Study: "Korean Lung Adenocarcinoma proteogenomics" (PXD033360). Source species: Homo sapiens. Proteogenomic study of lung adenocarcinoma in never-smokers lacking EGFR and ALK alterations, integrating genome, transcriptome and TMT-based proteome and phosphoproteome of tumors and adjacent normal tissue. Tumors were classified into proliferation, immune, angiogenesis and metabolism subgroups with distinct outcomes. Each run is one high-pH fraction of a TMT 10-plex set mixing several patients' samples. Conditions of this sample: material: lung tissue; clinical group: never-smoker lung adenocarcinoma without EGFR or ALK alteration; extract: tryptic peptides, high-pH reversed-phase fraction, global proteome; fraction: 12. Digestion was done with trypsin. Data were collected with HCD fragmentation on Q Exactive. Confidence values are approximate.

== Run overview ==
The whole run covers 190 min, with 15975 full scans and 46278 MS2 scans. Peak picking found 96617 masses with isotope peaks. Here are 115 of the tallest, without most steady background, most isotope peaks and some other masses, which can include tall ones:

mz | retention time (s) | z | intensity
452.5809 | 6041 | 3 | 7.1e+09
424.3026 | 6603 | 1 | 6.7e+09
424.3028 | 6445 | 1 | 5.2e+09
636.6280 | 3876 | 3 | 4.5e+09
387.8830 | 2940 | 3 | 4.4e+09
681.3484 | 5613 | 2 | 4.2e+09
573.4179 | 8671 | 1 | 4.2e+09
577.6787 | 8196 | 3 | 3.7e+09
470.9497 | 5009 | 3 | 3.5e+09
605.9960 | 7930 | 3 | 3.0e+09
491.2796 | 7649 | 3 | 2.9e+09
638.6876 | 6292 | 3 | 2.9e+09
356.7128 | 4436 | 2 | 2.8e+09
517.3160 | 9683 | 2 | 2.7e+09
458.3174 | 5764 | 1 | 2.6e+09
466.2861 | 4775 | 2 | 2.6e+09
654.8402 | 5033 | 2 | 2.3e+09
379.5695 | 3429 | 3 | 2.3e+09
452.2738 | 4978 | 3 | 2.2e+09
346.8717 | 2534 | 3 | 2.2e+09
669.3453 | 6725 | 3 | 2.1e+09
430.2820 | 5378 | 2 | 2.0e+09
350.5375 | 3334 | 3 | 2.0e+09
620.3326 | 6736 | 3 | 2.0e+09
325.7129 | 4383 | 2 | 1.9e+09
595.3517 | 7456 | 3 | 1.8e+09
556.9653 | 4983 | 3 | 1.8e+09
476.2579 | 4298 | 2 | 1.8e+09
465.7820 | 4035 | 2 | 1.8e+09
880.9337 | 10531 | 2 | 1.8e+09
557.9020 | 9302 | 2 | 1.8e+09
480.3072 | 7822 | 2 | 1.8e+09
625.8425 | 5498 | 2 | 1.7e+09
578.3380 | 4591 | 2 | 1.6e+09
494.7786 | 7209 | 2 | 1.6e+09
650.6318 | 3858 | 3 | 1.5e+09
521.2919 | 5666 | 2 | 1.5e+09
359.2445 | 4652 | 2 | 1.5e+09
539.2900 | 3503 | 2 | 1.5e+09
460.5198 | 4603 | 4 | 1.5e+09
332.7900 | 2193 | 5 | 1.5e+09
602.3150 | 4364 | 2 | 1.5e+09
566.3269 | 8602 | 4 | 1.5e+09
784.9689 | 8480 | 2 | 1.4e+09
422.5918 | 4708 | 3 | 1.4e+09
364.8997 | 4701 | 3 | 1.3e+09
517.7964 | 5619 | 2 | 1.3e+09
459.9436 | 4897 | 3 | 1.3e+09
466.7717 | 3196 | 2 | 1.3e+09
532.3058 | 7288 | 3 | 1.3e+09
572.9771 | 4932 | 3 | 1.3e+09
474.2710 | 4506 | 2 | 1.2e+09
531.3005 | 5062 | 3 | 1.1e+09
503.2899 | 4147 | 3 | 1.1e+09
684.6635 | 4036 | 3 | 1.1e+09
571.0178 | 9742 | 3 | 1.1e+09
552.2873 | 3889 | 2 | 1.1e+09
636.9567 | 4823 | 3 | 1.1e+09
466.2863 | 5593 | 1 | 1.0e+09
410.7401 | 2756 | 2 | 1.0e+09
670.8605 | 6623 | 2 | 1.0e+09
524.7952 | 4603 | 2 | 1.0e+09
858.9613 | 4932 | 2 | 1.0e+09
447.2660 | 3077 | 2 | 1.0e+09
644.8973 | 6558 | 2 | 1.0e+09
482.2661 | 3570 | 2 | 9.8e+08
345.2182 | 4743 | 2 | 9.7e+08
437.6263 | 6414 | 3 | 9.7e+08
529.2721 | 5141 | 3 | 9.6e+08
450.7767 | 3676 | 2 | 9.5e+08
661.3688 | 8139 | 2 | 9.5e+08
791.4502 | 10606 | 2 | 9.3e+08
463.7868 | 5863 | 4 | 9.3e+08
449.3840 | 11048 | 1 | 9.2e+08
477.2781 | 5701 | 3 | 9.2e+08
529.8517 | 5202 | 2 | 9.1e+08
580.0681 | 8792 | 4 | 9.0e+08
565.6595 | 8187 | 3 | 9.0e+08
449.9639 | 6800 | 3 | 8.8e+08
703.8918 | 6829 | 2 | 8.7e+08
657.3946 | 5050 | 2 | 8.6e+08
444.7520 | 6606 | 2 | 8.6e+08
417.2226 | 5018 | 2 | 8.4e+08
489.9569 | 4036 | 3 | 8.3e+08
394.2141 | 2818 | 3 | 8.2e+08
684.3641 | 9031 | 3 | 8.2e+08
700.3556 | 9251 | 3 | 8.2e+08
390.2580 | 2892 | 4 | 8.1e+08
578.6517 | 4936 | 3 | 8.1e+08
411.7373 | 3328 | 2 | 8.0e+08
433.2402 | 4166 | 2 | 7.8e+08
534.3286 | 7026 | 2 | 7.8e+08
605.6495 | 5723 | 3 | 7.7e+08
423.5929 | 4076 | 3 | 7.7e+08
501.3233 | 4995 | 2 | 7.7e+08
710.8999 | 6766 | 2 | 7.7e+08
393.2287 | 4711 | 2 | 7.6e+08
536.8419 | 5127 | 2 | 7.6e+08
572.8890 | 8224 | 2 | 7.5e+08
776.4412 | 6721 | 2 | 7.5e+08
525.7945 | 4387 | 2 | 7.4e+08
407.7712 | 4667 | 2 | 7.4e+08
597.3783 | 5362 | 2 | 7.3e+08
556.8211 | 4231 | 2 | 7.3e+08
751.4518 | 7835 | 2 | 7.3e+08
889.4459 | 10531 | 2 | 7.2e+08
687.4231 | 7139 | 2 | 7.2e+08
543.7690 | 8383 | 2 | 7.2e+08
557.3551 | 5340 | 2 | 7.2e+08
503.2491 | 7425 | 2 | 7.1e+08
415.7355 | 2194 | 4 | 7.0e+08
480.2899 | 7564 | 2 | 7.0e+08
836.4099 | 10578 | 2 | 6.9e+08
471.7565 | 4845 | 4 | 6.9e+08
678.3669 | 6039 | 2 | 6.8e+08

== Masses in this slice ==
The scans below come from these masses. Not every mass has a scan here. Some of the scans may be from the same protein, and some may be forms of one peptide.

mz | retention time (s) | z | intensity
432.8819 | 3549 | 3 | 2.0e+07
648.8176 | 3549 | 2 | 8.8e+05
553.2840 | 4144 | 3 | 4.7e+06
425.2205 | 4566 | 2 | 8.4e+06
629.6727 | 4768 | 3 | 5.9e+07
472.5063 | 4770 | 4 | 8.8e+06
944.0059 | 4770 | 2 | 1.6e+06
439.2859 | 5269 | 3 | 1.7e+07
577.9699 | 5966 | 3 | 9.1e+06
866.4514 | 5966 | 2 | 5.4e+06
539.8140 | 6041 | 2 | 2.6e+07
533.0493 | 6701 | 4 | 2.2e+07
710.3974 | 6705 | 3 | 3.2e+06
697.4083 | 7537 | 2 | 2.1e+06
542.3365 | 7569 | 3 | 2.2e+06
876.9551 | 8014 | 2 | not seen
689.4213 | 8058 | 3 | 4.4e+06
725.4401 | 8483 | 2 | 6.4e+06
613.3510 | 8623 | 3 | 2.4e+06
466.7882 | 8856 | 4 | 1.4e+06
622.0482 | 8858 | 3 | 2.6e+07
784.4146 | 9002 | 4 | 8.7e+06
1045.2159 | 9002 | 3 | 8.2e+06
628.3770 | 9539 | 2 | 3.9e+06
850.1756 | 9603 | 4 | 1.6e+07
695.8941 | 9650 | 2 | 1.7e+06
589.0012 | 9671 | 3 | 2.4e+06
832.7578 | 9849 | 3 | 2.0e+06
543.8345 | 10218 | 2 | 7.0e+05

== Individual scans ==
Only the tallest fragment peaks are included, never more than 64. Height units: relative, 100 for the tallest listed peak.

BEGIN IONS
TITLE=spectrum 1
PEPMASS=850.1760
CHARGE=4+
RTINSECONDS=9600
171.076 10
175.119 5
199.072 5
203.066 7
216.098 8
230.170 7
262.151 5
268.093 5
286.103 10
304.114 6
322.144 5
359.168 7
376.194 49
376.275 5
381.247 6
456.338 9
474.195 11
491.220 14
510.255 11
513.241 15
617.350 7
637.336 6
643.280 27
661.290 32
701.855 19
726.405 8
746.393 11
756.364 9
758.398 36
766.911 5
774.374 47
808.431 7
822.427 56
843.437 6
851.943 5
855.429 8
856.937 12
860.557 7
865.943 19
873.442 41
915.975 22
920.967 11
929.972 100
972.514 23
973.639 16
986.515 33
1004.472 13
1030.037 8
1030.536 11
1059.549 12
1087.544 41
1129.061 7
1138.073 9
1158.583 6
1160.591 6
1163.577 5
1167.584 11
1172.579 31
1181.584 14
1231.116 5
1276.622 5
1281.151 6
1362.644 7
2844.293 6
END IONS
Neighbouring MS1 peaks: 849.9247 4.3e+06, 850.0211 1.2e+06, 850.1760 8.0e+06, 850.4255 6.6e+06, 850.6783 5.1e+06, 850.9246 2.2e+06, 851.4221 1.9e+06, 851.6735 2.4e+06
Best candidate: no reliable match

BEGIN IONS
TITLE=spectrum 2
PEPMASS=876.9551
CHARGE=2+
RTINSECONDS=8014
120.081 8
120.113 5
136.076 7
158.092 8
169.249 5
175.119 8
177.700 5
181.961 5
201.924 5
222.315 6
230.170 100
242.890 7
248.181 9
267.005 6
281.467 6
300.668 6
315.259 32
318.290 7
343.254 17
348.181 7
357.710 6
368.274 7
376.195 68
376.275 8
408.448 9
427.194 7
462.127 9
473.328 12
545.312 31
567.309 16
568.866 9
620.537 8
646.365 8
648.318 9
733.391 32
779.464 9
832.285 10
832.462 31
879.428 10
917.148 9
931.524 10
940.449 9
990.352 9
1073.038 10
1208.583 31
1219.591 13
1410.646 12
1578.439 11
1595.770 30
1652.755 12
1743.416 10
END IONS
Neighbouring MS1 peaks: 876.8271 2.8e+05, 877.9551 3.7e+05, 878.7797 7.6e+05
Best candidate: [TMT6plex]-ISDTSVVLSMDNSR (very high, 99%)
Source protein: Keratin, type II cytoskeletal 8 (KRT8, P05787) (or a close relative)
Peak identities:
158.09,y1-NH3
175.12,y1
230.17,cleaved tag
315.26,a1
343.25,b1
376.20,y3
545.31,b3
646.37,b4
733.39,b5
832.46,b6
931.52,b7
1208.58,y11
1410.65,y13

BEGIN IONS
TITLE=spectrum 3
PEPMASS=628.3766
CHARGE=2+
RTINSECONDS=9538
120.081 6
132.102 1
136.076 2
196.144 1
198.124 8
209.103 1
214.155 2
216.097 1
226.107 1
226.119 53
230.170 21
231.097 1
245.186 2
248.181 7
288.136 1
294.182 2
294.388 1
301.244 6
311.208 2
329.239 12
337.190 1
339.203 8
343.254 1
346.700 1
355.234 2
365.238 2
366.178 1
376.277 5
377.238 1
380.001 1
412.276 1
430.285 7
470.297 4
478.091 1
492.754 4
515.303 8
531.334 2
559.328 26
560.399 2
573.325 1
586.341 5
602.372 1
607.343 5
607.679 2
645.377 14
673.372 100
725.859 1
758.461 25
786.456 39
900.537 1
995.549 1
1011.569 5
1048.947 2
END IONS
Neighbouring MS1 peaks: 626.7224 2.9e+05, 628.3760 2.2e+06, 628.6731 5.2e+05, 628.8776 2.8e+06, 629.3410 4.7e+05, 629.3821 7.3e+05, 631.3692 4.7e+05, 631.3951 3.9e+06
Best candidate: [TMT6plex]-VTENIPQII (very high, 99%)
Source protein: Probable cysteine--tRNA ligase, mitochondrial (CARS2, Q9HA77)
Peak identities:
132.10,y1
198.12,PQ-CO internal
226.12,PQ internal
230.17,cleaved tag
231.10,TE internal
245.19,y2
301.24,a1
329.24,b1
339.20,IPQ internal
355.23,y3-H2O
412.28,b2-H2O
430.29,b2
470.30,y4
531.33,a3
559.33,b3
645.38,a4
673.37,b4
758.46,a5
786.46,b5
1011.57,b7

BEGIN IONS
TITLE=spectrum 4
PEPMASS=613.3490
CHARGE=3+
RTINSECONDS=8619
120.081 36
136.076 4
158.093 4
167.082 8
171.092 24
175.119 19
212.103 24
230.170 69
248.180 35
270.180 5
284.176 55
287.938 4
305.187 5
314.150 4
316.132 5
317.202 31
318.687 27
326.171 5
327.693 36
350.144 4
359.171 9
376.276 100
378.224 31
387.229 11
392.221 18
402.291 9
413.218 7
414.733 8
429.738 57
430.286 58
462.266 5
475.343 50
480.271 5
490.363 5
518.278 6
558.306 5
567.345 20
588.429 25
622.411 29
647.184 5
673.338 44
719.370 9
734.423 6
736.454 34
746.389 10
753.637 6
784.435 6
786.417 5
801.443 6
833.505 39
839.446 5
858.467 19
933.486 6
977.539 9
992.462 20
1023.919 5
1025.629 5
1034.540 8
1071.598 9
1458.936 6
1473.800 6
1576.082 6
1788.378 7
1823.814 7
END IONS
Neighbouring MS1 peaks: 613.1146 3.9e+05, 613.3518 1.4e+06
Best candidate: [TMT6plex]-SIHSFGFPNFVK[TMT6plex] (very high, 99%)
Source protein: Macrophage metalloelastase (MMP12, P39900)
Peak identities:
120.08,immonium F
212.10,PN internal
230.17,cleaved tag
284.18,b3++
317.20,b1
318.69,b4-H2O++
327.69,b4++
359.17,FPN internal
376.28,y1
392.22,b5-H2O++
402.29,a2
429.74,b6++
430.29,b2
475.34,y2
567.35,b3
622.41,y3
736.45,y4
801.44,b5
833.51,y5
858.47,b6

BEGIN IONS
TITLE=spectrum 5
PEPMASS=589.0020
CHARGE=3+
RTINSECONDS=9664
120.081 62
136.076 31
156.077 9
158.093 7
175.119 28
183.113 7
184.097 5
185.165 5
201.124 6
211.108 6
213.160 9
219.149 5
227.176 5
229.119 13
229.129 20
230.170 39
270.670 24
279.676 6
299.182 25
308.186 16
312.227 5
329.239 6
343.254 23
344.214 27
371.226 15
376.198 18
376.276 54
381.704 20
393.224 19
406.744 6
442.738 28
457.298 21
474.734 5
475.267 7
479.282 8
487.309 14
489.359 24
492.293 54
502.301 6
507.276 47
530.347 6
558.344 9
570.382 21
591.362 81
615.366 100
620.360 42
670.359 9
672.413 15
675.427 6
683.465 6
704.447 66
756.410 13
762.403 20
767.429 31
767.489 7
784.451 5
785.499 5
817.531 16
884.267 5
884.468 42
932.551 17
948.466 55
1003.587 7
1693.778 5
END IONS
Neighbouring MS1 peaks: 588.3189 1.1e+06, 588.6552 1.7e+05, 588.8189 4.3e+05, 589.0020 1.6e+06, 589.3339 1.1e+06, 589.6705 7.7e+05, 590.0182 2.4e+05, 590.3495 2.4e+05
Best candidate: [TMT6plex]-INTGM[Oxidation]ADILVVFAR (very high, 99%)
Source protein: Macrophage metalloelastase (MMP12, P39900)
Peak identities:
120.08,immonium F
158.09,y1-NH3
175.12,y1
185.17,LV-CO internal
201.12,DI-CO internal
213.16,LV internal
227.18,IL internal
229.12,DI internal
229.13,y2-NH3
230.17,cleaved tag
312.23,LVV internal
343.25,b1
344.21,y6-NH3++
376.20,y3-NH3
393.22,y3
457.30,b2
475.27,y4-NH3
492.29,y4
502.30,y9++
530.35,a3
558.34,b3
591.36,y5
615.37,b4
704.45,y6
762.40,b5
817.53,y7
884.47,b7-CH4SO
932.55,y8
948.47,b7
1003.59,y9

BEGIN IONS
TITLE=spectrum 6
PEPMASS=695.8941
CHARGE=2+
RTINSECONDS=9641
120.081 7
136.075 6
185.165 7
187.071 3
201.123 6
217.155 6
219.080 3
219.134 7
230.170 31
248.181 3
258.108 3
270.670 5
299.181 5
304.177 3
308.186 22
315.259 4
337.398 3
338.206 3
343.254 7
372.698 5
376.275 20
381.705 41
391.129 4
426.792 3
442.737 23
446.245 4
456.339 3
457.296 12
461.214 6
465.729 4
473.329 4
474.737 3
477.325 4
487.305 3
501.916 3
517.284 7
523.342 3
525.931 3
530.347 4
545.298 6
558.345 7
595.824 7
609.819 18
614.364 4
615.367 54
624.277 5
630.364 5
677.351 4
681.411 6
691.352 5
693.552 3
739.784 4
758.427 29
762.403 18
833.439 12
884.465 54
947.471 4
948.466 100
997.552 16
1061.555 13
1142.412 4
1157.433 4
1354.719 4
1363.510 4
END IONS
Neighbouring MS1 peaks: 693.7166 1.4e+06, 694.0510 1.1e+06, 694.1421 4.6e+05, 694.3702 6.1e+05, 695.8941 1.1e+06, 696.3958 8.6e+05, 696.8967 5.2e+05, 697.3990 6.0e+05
Relative to scan 5, this peptide measures about 374.21 Da lighter. Shared peaks include scan 5's b1, b2, b3, b4, b5 and b7. Shifted by that mass: scan 5's y5 to 217.16 (y2 here).
Best candidate: [TMT6plex]-INTGM[Oxidation]ADILVV (very high, 99%)
Source protein: Macrophage metalloelastase (MMP12, P39900)
Peak identities:
217.16,y2
230.17,cleaved tag
315.26,a1
343.25,b1
391.13,GM[Oxidation]AD internal
457.30,b2
530.35,a3
558.35,b3
615.37,b4
762.40,b5
833.44,b6
884.47,b7-CH4SO
948.47,b7
997.55,b8-CH4SO
1061.56,b8

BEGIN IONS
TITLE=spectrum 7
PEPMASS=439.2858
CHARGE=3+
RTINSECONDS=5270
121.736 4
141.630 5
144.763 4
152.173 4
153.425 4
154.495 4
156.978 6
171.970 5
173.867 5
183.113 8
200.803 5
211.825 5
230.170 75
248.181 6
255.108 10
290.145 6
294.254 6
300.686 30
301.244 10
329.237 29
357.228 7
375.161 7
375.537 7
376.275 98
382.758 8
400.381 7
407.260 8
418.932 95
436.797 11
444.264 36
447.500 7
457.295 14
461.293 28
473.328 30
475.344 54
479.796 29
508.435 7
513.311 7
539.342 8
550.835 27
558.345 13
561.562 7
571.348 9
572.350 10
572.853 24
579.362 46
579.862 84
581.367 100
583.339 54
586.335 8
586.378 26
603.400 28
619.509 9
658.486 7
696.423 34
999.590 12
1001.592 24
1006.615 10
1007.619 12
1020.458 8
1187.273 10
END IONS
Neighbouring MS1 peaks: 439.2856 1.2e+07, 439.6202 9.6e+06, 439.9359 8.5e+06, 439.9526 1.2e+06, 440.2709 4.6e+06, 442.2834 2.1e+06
Best candidate: [TMT6plex]-VDRLQVK[TMT6plex] (very high, 99%)
Source protein: Actin-binding protein WASF2 (WASF2, Q9Y6W5)
Peak identities:
230.17,cleaved tag
300.69,b3++
301.24,a1
329.24,b1
357.23,b4++
376.28,y1
436.80,y5++
444.26,b2
475.34,y2
583.34,b3-NH3
586.38,y3-NH3
603.40,y3
696.42,b4-NH3

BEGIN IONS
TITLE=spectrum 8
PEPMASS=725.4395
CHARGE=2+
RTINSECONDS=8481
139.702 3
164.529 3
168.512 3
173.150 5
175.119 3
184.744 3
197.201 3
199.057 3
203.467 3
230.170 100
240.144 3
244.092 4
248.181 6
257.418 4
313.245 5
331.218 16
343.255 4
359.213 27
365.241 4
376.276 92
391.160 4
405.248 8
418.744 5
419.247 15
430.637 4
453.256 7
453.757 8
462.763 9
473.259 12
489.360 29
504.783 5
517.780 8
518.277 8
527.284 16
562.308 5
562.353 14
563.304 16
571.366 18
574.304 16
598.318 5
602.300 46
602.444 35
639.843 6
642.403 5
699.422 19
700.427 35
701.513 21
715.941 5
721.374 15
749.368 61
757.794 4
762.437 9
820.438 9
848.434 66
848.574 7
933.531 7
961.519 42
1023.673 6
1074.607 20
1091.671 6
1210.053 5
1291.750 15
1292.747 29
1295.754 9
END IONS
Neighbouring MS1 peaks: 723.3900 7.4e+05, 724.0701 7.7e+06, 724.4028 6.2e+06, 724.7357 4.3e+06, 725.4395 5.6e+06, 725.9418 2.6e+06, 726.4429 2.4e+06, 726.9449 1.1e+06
Best candidate: [TMT6plex]-ENEFVLIK[TMT6plex] (very high, 98%)
Source protein: Keratin, type II cytoskeletal 8 (KRT8, P05787) (or a close relative)
Peak identities:
230.17,cleaved tag
244.09,NE internal
331.22,a1
359.21,b1
376.28,y1
391.16,NEF internal
473.26,b2
489.36,y2
574.30,a3
602.30,b3
602.44,y3
701.51,y4
721.37,a4
749.37,b4
820.44,a5
848.43,b5
848.57,y5
933.53,a6
961.52,b6
1074.61,b7
1091.67,y7

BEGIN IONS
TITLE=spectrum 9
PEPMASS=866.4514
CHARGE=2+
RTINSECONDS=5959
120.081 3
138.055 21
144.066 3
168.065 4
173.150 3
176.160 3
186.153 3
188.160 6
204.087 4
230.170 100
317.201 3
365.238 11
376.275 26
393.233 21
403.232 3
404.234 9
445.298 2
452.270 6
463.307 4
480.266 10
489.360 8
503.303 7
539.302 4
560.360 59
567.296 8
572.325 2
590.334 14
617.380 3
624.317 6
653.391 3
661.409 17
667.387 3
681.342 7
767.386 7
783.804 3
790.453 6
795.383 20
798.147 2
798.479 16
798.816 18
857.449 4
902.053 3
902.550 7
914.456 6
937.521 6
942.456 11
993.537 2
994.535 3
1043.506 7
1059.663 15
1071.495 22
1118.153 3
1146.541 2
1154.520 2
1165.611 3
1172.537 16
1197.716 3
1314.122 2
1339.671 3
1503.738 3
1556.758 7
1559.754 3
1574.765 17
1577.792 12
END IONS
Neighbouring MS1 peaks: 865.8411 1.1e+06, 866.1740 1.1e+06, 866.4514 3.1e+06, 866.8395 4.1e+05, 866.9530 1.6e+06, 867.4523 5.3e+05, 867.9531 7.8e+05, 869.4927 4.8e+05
Best candidate: [TMT6plex]-YSSGGNFETPSK[TMT6plex] (very high, 99%)
Source protein: Occludin (OCLN, Q16625)
Peak identities:
120.08,immonium F
230.17,cleaved tag
365.24,a1
376.28,y1
393.23,b1
445.30,y2-H2O
452.27,a2
463.31,y2
480.27,b2
539.30,a3
560.36,y3
567.30,b3
624.32,b4
661.41,y4
681.34,b5
767.39,a6
790.45,y5
795.38,b6
857.45,prec-H2O++
914.46,a7
937.52,y6
942.46,b7
1043.51,a8
1071.50,b8
1154.52,b9-H2O
1165.61,y9
1172.54,b9
1339.67,y11

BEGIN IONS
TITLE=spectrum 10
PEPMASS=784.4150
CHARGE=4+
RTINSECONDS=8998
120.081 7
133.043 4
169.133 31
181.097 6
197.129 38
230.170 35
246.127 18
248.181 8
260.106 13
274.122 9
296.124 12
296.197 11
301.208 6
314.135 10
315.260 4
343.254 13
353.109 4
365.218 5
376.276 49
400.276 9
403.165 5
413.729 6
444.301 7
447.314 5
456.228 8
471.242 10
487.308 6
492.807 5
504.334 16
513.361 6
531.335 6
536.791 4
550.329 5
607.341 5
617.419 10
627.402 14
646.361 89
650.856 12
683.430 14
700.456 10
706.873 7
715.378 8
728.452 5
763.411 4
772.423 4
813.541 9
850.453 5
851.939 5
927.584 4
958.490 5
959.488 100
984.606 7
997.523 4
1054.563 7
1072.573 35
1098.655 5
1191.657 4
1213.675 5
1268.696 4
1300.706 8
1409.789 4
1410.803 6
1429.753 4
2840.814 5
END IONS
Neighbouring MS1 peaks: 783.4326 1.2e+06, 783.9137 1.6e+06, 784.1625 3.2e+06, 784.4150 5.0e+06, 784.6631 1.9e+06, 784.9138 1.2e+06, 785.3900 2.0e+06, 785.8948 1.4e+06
Best candidate: [TMT6plex]-LTSDPTDIPVVC[Carbamidomethyl]LESDNGNIM[Oxidation]IQK[TMT6plex] via the M+1 peak (moderate, 75%) / [TMT6plex]-LTSDPTDIPVVC[Carbamidomethyl]LESDN[Deamidated]GNIM[Oxidation]IQK[TMT6plex] (very low, 10%)
The 1 Da shift has two readings: isotope or deamidation.
Source protein: Ragulator complex protein LAMTOR5 (LAMTOR5, O43504)
Peak identities, taking the likeliest candidate:
133.04,immonium C(cam)
169.13,PV-CO internal
197.13,PV internal
230.17,cleaved tag
246.13,C[Carbamidomethyl]L-CO internal
260.11,VC[Carbamidomethyl] internal
274.12,C[Carbamidomethyl]L internal
296.12,DPT-H2O internal
296.20,PVV internal
314.14,DPT internal
315.26,a1
343.25,b1
376.28,y1
403.17,C[Carbamidomethyl]LE internal
444.30,b2
456.23,PVVC[Carbamidomethyl] internal
487.31,y2-NH3
504.33,y2
531.34,b3
617.42,y3
646.36,b4
700.46,y4-CH4SO
813.54,y5-CH4SO
927.58,y6-CH4SO
959.49,b7
984.61,y7-CH4SO
1054.56,b8-H2O
1072.57,b8
1213.68,y9-CH4SO
1268.70,b10
1300.71,y10-CH4SO
1429.75,y11-CH4SO

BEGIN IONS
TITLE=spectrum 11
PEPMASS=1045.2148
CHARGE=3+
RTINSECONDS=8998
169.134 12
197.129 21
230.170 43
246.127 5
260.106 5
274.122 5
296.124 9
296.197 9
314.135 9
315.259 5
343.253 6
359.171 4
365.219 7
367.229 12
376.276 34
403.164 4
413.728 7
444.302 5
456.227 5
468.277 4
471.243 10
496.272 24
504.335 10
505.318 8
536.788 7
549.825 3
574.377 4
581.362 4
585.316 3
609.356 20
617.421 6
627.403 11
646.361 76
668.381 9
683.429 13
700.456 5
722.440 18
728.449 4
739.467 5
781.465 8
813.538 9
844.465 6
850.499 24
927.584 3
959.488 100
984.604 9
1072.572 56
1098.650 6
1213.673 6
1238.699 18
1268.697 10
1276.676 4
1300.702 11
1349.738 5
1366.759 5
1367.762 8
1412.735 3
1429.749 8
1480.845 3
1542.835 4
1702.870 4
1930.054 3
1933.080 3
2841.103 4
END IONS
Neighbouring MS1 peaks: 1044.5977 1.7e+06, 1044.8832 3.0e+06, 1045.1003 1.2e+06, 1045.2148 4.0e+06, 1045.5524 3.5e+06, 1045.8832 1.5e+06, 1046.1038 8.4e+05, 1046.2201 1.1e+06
Best candidate: [TMT6plex]-LTSDPTDIPVVC[Carbamidomethyl]LESDNGNIM[Oxidation]IQK[TMT6plex] (high, 90%)
Source protein: Ragulator complex protein LAMTOR5 (LAMTOR5, O43504)
Peak identities:
169.13,PV-CO internal
197.13,PV internal
230.17,cleaved tag
246.13,C[Carbamidomethyl]L-CO internal
260.11,VC[Carbamidomethyl] internal
274.12,C[Carbamidomethyl]L internal
296.12,DPT-H2O internal
296.20,PVV internal
314.14,DPT internal
315.26,a1
343.25,b1
376.28,y1
403.16,C[Carbamidomethyl]LE internal
444.30,b2
456.23,PVVC[Carbamidomethyl] internal
504.34,y2
617.42,y3
646.36,b4
700.46,y4-CH4SO
813.54,y5-CH4SO
844.47,b6
927.58,y6-CH4SO
959.49,b7
984.60,y7-CH4SO
1072.57,b8
1098.65,y8-CH4SO
1213.67,y9-CH4SO
1268.70,b10
1300.70,y10-CH4SO
1367.76,b11
1429.75,y11-CH4SO
1542.84,y12-CH4SO
1702.87,y13-CH4SO

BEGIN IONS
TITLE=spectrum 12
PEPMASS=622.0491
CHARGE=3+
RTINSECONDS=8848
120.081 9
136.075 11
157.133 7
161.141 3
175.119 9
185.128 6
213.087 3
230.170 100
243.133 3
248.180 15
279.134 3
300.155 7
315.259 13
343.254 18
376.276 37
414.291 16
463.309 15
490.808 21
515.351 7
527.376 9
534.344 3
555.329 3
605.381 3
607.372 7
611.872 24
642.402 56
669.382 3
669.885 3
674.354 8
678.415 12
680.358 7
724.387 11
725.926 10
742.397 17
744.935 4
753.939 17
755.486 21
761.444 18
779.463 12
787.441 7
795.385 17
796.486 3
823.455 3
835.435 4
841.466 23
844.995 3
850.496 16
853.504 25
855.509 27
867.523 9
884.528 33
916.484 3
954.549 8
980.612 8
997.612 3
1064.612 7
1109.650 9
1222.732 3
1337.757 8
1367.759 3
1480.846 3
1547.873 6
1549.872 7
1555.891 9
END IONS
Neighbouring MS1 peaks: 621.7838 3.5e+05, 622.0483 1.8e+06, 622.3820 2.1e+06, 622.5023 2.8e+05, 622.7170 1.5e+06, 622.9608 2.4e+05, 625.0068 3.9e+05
Best candidate: [TMT6plex]-LALDIEIATYRK[TMT6plex] (very high, 99%)
Source protein: Keratin, type II cytoskeletal 8 (KRT8, P05787) (or a close relative)
Peak identities:
136.08,immonium Y
157.13,AL-CO internal
185.13,AL internal
230.17,cleaved tag
243.13,IE internal
300.16,ALD internal
315.26,a1
343.25,b1
376.28,y1
414.29,b2
490.81,y6++
515.35,y2-NH3
527.38,b3
555.33,y7++
611.87,y8++
642.40,b4
669.38,y9++
669.89,y9++ isotope
678.42,y3-NH3
725.93,y10++
744.94,b11++
755.49,b5
761.44,y11++
779.46,y4-NH3
796.49,y4
850.50,y5-NH3
867.52,y5
884.53,b6
980.61,y6
997.61,b7
1109.65,y7
1222.73,y8
1337.76,y9

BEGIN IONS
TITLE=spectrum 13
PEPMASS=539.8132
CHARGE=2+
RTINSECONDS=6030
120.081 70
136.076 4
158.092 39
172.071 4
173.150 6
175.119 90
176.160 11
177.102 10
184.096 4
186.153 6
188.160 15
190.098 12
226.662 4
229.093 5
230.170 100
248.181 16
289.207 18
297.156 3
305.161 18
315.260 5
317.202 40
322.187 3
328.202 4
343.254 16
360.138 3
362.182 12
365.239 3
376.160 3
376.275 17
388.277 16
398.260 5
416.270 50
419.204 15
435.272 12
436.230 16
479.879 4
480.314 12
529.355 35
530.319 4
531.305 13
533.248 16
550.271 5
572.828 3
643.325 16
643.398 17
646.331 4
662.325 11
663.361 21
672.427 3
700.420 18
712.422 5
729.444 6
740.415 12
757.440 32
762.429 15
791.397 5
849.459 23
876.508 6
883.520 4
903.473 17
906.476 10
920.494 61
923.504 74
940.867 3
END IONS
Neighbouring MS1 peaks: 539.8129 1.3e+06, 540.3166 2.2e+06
Best candidate: [TMT6plex]-SVLNGGFR (very high, 99%)
Source protein: Thiosulfate sulfurtransferase (TST, Q16762)
Peak identities:
120.08,immonium F
158.09,y1-NH3
172.07,NG internal
175.12,y1
229.09,NGG internal
230.17,cleaved tag
289.21,a1
305.16,y2-NH3
317.20,b1
322.19,y2
362.18,y3-NH3
376.16,NGGF internal
388.28,a2
398.26,b2-H2O
416.27,b2
419.20,y4-NH3
436.23,y4
529.36,b3
531.31,prec-NH3++
533.25,y5-NH3
550.27,y5
643.40,b4
646.33,y6-NH3
663.36,y6
672.43,a5
700.42,b5
729.44,a6
740.42,b6-NH3
757.44,b6
762.43,y7

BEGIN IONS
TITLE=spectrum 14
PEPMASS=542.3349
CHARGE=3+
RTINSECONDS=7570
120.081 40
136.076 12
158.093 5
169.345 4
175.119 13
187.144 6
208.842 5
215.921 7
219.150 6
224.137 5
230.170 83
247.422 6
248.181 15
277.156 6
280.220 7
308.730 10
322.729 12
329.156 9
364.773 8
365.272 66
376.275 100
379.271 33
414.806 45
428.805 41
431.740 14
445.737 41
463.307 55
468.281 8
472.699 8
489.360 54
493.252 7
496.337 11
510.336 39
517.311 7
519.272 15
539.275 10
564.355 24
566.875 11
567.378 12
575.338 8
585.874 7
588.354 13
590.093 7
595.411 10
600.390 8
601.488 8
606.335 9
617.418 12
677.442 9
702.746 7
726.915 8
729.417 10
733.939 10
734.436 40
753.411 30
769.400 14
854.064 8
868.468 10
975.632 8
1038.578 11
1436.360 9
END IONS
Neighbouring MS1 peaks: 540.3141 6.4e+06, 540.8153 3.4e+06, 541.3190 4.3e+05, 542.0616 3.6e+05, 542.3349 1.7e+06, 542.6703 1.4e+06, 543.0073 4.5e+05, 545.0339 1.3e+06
Best candidate: [TMT6plex]-K[TMT6plex]GIVYIFNGR (very high, 99%)
Source protein: Integrin alpha-V (ITGAV, P06756)
Peak identities:
120.08,immonium F
136.08,immonium Y
158.09,y1-NH3
175.12,y1
230.17,cleaved tag
322.73,b2++
329.16,y3-NH3
379.27,b3++
428.81,b4++
493.25,y4
510.34,b5++
566.88,b6++
567.38,b6++ isotope
606.34,y5
769.40,y6
868.47,y7
1038.58,y9

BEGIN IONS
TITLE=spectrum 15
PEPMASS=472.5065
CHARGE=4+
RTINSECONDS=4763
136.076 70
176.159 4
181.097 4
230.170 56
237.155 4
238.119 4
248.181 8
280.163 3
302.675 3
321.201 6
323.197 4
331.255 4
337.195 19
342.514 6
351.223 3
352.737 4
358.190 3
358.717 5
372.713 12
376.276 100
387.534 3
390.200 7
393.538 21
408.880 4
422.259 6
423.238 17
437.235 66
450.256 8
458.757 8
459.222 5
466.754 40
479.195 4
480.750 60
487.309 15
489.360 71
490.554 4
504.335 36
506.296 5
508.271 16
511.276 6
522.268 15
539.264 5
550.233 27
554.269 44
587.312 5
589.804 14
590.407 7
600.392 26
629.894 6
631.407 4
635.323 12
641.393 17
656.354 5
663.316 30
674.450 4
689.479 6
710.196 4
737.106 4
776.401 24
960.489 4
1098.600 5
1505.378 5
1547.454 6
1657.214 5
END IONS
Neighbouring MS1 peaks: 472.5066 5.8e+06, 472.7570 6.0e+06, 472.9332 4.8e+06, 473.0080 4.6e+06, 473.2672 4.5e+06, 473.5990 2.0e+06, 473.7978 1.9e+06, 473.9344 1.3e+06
Best candidate: [TMT6plex]-SRAEAESM[Oxidation]YQIK[TMT6plex] (very high, 99%)
Source protein: Keratin, type II cytoskeletal 8 (KRT8, P05787) (or a close relative)
Peak identities:
136.08,immonium Y
230.17,cleaved tag
237.16,b2++
337.20,b4++
372.71,b5++
376.28,y1
437.24,b6++
480.75,b7++
489.36,y2
554.27,b8++
600.39,y3-NH3
656.35,b4-NH3
960.49,b7

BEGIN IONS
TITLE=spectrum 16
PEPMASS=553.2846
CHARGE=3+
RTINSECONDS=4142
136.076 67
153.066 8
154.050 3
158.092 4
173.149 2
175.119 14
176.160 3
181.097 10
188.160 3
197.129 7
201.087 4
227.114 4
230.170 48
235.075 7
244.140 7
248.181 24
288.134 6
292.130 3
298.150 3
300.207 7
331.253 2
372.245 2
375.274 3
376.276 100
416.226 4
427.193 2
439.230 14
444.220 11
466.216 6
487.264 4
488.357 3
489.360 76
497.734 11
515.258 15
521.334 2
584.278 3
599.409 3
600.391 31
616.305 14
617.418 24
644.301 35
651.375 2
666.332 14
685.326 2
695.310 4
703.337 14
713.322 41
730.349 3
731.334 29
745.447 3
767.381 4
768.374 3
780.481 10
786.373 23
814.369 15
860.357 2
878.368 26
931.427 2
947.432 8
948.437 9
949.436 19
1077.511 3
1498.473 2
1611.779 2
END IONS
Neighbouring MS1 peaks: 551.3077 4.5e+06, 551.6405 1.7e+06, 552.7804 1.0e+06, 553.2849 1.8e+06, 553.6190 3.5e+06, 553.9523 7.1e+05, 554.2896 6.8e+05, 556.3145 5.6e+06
Against scan 15, this peptide measures about 229.16 Da lighter. Shared peaks include scan 15's y1 and y2. Moved by the same mass: that scan's b7 to 731.33.
Best candidate: SRAEAESM[Oxidation]YQIK[TMT6plex] (very high, 99%)
Source protein: Keratin, type II cytoskeletal 8 (KRT8, P05787) (or a close relative)
Peak identities:
136.08,immonium Y
158.09,b3++
201.09,AE internal
227.11,b2-NH3
230.17,cleaved tag
235.08,SM[Oxidation] internal
244.14,b2
292.13,YQ internal
298.15,b3-NH3
376.28,y1
416.23,a4
427.19,b4-NH3
444.22,b4
487.26,a5
489.36,y2
515.26,b5
599.41,y3-H2O
600.39,y3-NH3
616.31,a6
617.42,y3
644.30,b6
703.34,a7
713.32,b7-H2O
731.33,b7
780.48,y4
814.37,b8-CH4SO
860.36,b8-H2O
878.37,b8

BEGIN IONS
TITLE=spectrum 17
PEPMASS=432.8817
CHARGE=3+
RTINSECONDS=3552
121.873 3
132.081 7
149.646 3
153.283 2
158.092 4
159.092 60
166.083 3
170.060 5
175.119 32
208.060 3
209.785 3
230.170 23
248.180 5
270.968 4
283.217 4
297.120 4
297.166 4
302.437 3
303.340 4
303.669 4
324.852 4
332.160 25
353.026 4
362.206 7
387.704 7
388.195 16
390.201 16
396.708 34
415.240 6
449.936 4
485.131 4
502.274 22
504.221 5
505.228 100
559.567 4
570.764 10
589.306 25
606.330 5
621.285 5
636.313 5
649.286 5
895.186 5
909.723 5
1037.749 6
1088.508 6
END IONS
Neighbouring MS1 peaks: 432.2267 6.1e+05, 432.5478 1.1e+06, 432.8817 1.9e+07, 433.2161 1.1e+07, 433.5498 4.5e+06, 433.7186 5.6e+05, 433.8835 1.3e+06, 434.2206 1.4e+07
Best candidate: [TMT6plex]-C[Carbamidomethyl]DWSSTRR (high, 95%)
Source protein: Integrin alpha-V (ITGAV, P06756)
Peak identities:
158.09,y1-NH3
159.09,immonium W
175.12,y1
230.17,cleaved tag
303.67,y5++
362.21,a1
387.70,y6-H2O++
388.20,y6-NH3++
390.20,b1
396.71,y6++
415.24,y3-NH3
502.27,y4-NH3
505.23,b2
589.31,y5-NH3
606.33,y5

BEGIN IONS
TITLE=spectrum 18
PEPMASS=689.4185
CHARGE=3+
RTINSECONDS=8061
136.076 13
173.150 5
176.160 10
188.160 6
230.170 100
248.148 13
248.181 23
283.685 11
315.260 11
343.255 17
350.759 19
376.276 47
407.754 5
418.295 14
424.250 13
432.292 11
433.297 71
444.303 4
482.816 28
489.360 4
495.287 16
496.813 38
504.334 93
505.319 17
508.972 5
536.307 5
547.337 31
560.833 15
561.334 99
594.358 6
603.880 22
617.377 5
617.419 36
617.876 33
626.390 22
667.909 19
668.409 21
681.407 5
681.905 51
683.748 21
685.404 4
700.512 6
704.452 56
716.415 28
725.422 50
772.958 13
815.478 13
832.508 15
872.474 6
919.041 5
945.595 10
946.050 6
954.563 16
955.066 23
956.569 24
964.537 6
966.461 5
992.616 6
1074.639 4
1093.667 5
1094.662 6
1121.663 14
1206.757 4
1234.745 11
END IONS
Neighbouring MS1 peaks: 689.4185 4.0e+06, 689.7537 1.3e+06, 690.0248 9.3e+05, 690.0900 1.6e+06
Best candidate: [TMT6plex]-IK[TMT6plex]YEELQSLAGK[TMT6plex] (very high, 99%)
Source protein: Keratin, type II cytoskeletal 8 (KRT8, P05787) (or a close relative)
Peak identities:
136.08,immonium Y
230.17,cleaved tag
315.26,a1
343.26,b1
350.76,b2++
376.28,y1
407.75,y6-H2O++
432.29,b3++
433.30,y2
496.81,b4++
504.33,y3
561.33,b5++
617.42,y4
617.88,b6++
681.91,b7++
683.75,prec-NH3+++
700.51,b2
704.45,y5
716.42,b8-H2O++
725.42,b8++
772.96,b9-H2O++
815.48,y6-NH3
832.51,y6
945.60,y7
992.62,b4
1074.64,y8
1093.67,a5
1094.66,a5 isotope
1121.66,b5
1206.76,a6
1234.75,b6

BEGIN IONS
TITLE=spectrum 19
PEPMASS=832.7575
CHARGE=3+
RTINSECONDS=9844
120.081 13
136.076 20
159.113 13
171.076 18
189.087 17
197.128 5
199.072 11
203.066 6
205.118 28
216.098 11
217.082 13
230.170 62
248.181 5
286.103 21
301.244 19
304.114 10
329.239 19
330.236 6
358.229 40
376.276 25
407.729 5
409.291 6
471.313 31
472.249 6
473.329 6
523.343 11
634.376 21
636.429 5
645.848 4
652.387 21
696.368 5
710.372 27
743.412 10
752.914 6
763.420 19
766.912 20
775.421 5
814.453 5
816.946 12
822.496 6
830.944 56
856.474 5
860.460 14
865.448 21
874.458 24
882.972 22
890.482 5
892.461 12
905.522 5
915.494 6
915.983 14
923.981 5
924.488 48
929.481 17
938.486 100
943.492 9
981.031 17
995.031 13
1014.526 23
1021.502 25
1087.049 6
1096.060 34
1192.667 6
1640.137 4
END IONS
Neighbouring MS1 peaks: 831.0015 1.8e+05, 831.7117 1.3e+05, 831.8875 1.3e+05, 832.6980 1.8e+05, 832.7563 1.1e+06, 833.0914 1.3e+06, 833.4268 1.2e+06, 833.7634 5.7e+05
Best candidate: [TMT6plex]-QLYEEEIRELQSQISDTSV (very high, 99%)
Source protein: Keratin, type II cytoskeletal 8 (KRT8, P05787) (or a close relative)
Peak identities:
136.08,immonium Y
171.08,TS-H2O internal
189.09,TS internal
199.07,DT-H2O internal
203.07,SD internal
205.12,y2
216.10,QS internal
217.08,DT internal
230.17,cleaved tag
286.10,SDT-H2O internal
304.11,SDT internal
330.24,a1
358.23,b1
471.31,b2
634.38,b3
645.85,b8++
710.37,b9++
763.42,b4
766.91,b10++
830.94,b11++
865.45,b12-H2O++
874.46,b12++
892.46,b5
929.48,b13-H2O++
938.49,b13++
995.03,b14++
1021.50,b6
1087.05,b16-H2O++
1096.06,b16++

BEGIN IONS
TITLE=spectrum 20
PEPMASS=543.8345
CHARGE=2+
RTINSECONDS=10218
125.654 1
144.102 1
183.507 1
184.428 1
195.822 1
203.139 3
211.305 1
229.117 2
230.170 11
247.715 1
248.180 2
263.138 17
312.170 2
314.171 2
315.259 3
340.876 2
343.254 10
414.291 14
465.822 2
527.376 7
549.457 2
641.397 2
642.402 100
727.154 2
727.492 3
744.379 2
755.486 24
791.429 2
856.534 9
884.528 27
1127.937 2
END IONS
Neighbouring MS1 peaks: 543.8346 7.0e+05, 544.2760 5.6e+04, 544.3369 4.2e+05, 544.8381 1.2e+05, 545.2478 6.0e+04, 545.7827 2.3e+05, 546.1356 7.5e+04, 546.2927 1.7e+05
Against scan 12, the neutral mass is about 777.47 Da lighter. Recurring here: that scan's b1, b2, b3, b4, b5 and b6. Shifted by that mass: that scan's y6 to 203.14 (y2 here).
Best candidate: [TMT6plex]-LALDIEIA (moderate, 65%) / [TMT6plex]-LALDLEIA (very low, 30%)
Leucine and isoleucine cannot be told apart here.
Source protein: Keratin, type II cytoskeletal 8 (KRT8, P05787) (or a close relative)
Peak identities, taking the likeliest candidate:
203.14,y2
229.12,LD internal
230.17,cleaved tag
314.17,y3-H2O
315.26,a1
343.25,b1
414.29,b2
527.38,b3
642.40,b4
727.49,a5
755.49,b5
856.53,a6
884.53,b6

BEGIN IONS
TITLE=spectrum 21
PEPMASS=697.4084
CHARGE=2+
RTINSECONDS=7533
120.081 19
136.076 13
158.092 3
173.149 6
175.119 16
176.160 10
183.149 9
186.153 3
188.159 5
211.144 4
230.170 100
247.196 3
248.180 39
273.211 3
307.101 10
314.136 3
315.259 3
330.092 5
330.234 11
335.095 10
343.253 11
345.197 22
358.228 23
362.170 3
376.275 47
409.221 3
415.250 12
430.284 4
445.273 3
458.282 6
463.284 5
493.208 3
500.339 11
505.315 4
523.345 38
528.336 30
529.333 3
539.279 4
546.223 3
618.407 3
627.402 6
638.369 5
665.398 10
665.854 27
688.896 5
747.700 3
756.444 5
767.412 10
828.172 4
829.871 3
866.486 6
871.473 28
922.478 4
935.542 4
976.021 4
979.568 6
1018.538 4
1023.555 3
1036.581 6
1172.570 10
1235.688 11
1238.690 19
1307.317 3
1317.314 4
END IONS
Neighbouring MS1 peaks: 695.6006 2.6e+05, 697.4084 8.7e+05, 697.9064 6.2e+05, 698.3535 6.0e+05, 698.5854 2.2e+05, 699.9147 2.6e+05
Best candidate: [TMT6plex]-QGLVEDFK[TMT6plex] (very high, 99%)
Source protein: Keratin, type II cytoskeletal 8 (KRT8, P05787) (or a close relative)
Peak identities:
120.08,immonium F
230.17,cleaved tag
330.23,a1
358.23,b1
376.28,y1
415.25,b2
500.34,a3
523.35,y2
528.34,b3
627.40,b4
638.37,y3
688.90,prec-NH3++
756.44,b5
767.41,y4
866.49,y5
871.47,b6
979.57,y6
1018.54,b7
1036.58,y7

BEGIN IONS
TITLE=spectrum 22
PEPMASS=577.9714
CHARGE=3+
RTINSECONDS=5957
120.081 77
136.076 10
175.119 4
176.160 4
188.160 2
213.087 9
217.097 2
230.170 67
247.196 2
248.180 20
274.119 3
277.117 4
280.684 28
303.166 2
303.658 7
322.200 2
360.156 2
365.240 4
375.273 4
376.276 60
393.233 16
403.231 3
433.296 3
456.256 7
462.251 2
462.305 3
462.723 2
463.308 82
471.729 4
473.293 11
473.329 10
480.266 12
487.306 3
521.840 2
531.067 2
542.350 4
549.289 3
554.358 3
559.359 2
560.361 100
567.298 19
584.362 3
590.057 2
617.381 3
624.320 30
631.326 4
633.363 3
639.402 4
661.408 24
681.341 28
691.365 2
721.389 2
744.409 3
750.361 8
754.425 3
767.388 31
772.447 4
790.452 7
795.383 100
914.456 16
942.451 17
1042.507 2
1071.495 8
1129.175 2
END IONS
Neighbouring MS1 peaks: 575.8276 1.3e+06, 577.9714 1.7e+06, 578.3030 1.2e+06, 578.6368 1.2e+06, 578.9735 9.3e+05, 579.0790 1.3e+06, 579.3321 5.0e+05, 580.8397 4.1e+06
Same neutral mass as scan 9, in a different charge state and at about the same time. The peaks in common include that scan's b6, b7, b8, y1, y2, y3, y4 and y5.
Best candidate: [TMT6plex]-YSSGGNFETPSK[TMT6plex] (very high, 99%)
Source protein: Occludin (OCLN, Q16625)
Peak identities:
120.08,immonium F
136.08,immonium Y
230.17,cleaved tag
277.12,FE internal
280.68,y3++
322.20,y4-H2O++
365.24,a1
376.28,y1
393.23,b1
462.25,b2-H2O
463.31,y2
480.27,b2
542.35,y3-H2O
549.29,b3-H2O
560.36,y3
567.30,b3
624.32,b4
661.41,y4
681.34,b5
767.39,a6
772.45,y5-H2O
790.45,y5
795.38,b6
914.46,a7
942.45,b7
1071.50,b8

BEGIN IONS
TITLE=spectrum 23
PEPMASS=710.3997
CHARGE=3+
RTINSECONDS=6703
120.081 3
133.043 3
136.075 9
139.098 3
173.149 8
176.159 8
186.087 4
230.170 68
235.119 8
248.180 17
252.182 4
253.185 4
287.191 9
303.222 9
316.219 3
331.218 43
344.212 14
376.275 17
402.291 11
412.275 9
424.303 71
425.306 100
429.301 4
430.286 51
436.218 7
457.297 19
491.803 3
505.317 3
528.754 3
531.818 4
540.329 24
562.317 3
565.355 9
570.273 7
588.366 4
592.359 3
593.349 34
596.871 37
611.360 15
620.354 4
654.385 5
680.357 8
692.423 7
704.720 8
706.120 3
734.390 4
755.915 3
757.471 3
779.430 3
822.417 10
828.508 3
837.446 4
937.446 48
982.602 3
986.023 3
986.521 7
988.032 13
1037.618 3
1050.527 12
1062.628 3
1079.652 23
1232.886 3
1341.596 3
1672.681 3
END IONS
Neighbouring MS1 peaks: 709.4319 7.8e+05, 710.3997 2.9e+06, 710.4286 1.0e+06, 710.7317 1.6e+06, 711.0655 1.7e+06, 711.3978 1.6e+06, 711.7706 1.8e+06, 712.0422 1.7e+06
Best candidate: [TMT6plex]-NLYSDDIPHALREK[TMT6plex] (very high, 99%)
Source protein: Eukaryotic translation initiation factor 3 subunit E (EIF3E, P60228)
Peak identities:
136.08,immonium Y
230.17,cleaved tag
316.22,a1
344.21,b1
376.28,y1
429.30,a2
457.30,b2
491.80,y6++
505.32,y2
531.82,y7-NH3++
540.33,y7++
592.36,a3
596.87,y8++
620.35,b3
654.39,y9++
704.72,prec-NH3+++
757.47,y4-NH3
822.42,b5
828.51,y5-NH3
937.45,b6
982.60,y6
1050.53,b7
1062.63,y7-NH3
1079.65,y7

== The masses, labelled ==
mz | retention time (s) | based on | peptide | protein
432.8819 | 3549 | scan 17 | [TMT6plex]-C[Carbamidomethyl]DWSSTRR | ITGAV
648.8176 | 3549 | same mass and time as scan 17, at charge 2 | [TMT6plex]-C[Carbamidomethyl]DWSSTRR | ITGAV
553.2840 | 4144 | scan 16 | SRAEAESM[Oxidation]YQIK[TMT6plex] | KRT8 (or a close relative)
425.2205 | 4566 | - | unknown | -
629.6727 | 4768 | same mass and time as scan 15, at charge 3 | [TMT6plex]-SRAEAESM[Oxidation]YQIK[TMT6plex] | KRT8 (or a close relative)
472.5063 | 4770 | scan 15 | [TMT6plex]-SRAEAESM[Oxidation]YQIK[TMT6plex] | KRT8 (or a close relative)
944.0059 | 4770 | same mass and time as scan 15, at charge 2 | [TMT6plex]-SRAEAESM[Oxidation]YQIK[TMT6plex] | KRT8 (or a close relative)
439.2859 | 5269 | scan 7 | [TMT6plex]-VDRLQVK[TMT6plex] | WASF2
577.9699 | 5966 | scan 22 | [TMT6plex]-YSSGGNFETPSK[TMT6plex] | OCLN
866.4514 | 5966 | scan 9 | [TMT6plex]-YSSGGNFETPSK[TMT6plex] | OCLN
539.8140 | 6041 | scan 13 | [TMT6plex]-SVLNGGFR | TST
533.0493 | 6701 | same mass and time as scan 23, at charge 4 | [TMT6plex]-NLYSDDIPHALREK[TMT6plex] | EIF3E
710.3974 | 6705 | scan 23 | [TMT6plex]-NLYSDDIPHALREK[TMT6plex] | EIF3E
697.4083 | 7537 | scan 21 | [TMT6plex]-QGLVEDFK[TMT6plex] | KRT8 (or a close relative)
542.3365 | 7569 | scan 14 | [TMT6plex]-K[TMT6plex]GIVYIFNGR | ITGAV
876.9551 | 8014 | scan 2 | [TMT6plex]-ISDTSVVLSMDNSR | KRT8 (or a close relative)
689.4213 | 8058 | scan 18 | [TMT6plex]-IK[TMT6plex]YEELQSLAGK[TMT6plex] | KRT8 (or a close relative)
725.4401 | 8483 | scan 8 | [TMT6plex]-ENEFVLIK[TMT6plex] | KRT8 (or a close relative)
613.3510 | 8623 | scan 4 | [TMT6plex]-SIHSFGFPNFVK[TMT6plex] | MMP12
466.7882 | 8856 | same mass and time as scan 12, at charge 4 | [TMT6plex]-LALDIEIATYRK[TMT6plex] | KRT8 (or a close relative)
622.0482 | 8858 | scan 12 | [TMT6plex]-LALDIEIATYRK[TMT6plex] | KRT8 (or a close relative)
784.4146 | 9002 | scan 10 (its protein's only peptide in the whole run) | [TMT6plex]-LTSDPTDIPVVC[Carbamidomethyl]LESDNGNIM[Oxidation]IQK[TMT6plex] via the M+1 peak (uncertain) | LAMTOR5 (rests on one peptide)
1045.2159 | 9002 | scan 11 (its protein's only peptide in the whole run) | [TMT6plex]-LTSDPTDIPVVC[Carbamidomethyl]LESDNGNIM[Oxidation]IQK[TMT6plex] | LAMTOR5 (rests on one peptide)
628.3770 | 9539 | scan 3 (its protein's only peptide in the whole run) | [TMT6plex]-VTENIPQII | CARS2 (rests on one peptide)
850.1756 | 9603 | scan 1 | unknown | -
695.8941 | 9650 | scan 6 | [TMT6plex]-INTGM[Oxidation]ADILVV | MMP12
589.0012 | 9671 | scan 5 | [TMT6plex]-INTGM[Oxidation]ADILVVFAR | MMP12
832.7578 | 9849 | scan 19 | [TMT6plex]-QLYEEEIRELQSQISDTSV | KRT8 (or a close relative)
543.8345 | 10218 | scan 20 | [TMT6plex]-LALDIEIA (I or L uncertain) | KRT8 (or a close relative)

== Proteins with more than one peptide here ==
- Scans 2, 8, 12, 15, 16, 18, 19, 20 and 21: 8 peptides of Keratin, type II cytoskeletal 8 (KRT8, P05787). These scans cover residues 169-176, 190-197, 226-252, 274-295 and 382-393 of its 483 residues. 4 of the peptides could also come from a close relative.
- Scans 4, 5 and 6: 3 peptides of Macrophage metalloelastase (MMP12, P39900). These scans cover residues 152-165 and 367-378 of its 470 residues.
- Scans 14 and 17: 2 peptides of Integrin alpha-V (ITGAV, P06756). These scans cover residues 89-96 and 400-409 of its 1048 residues.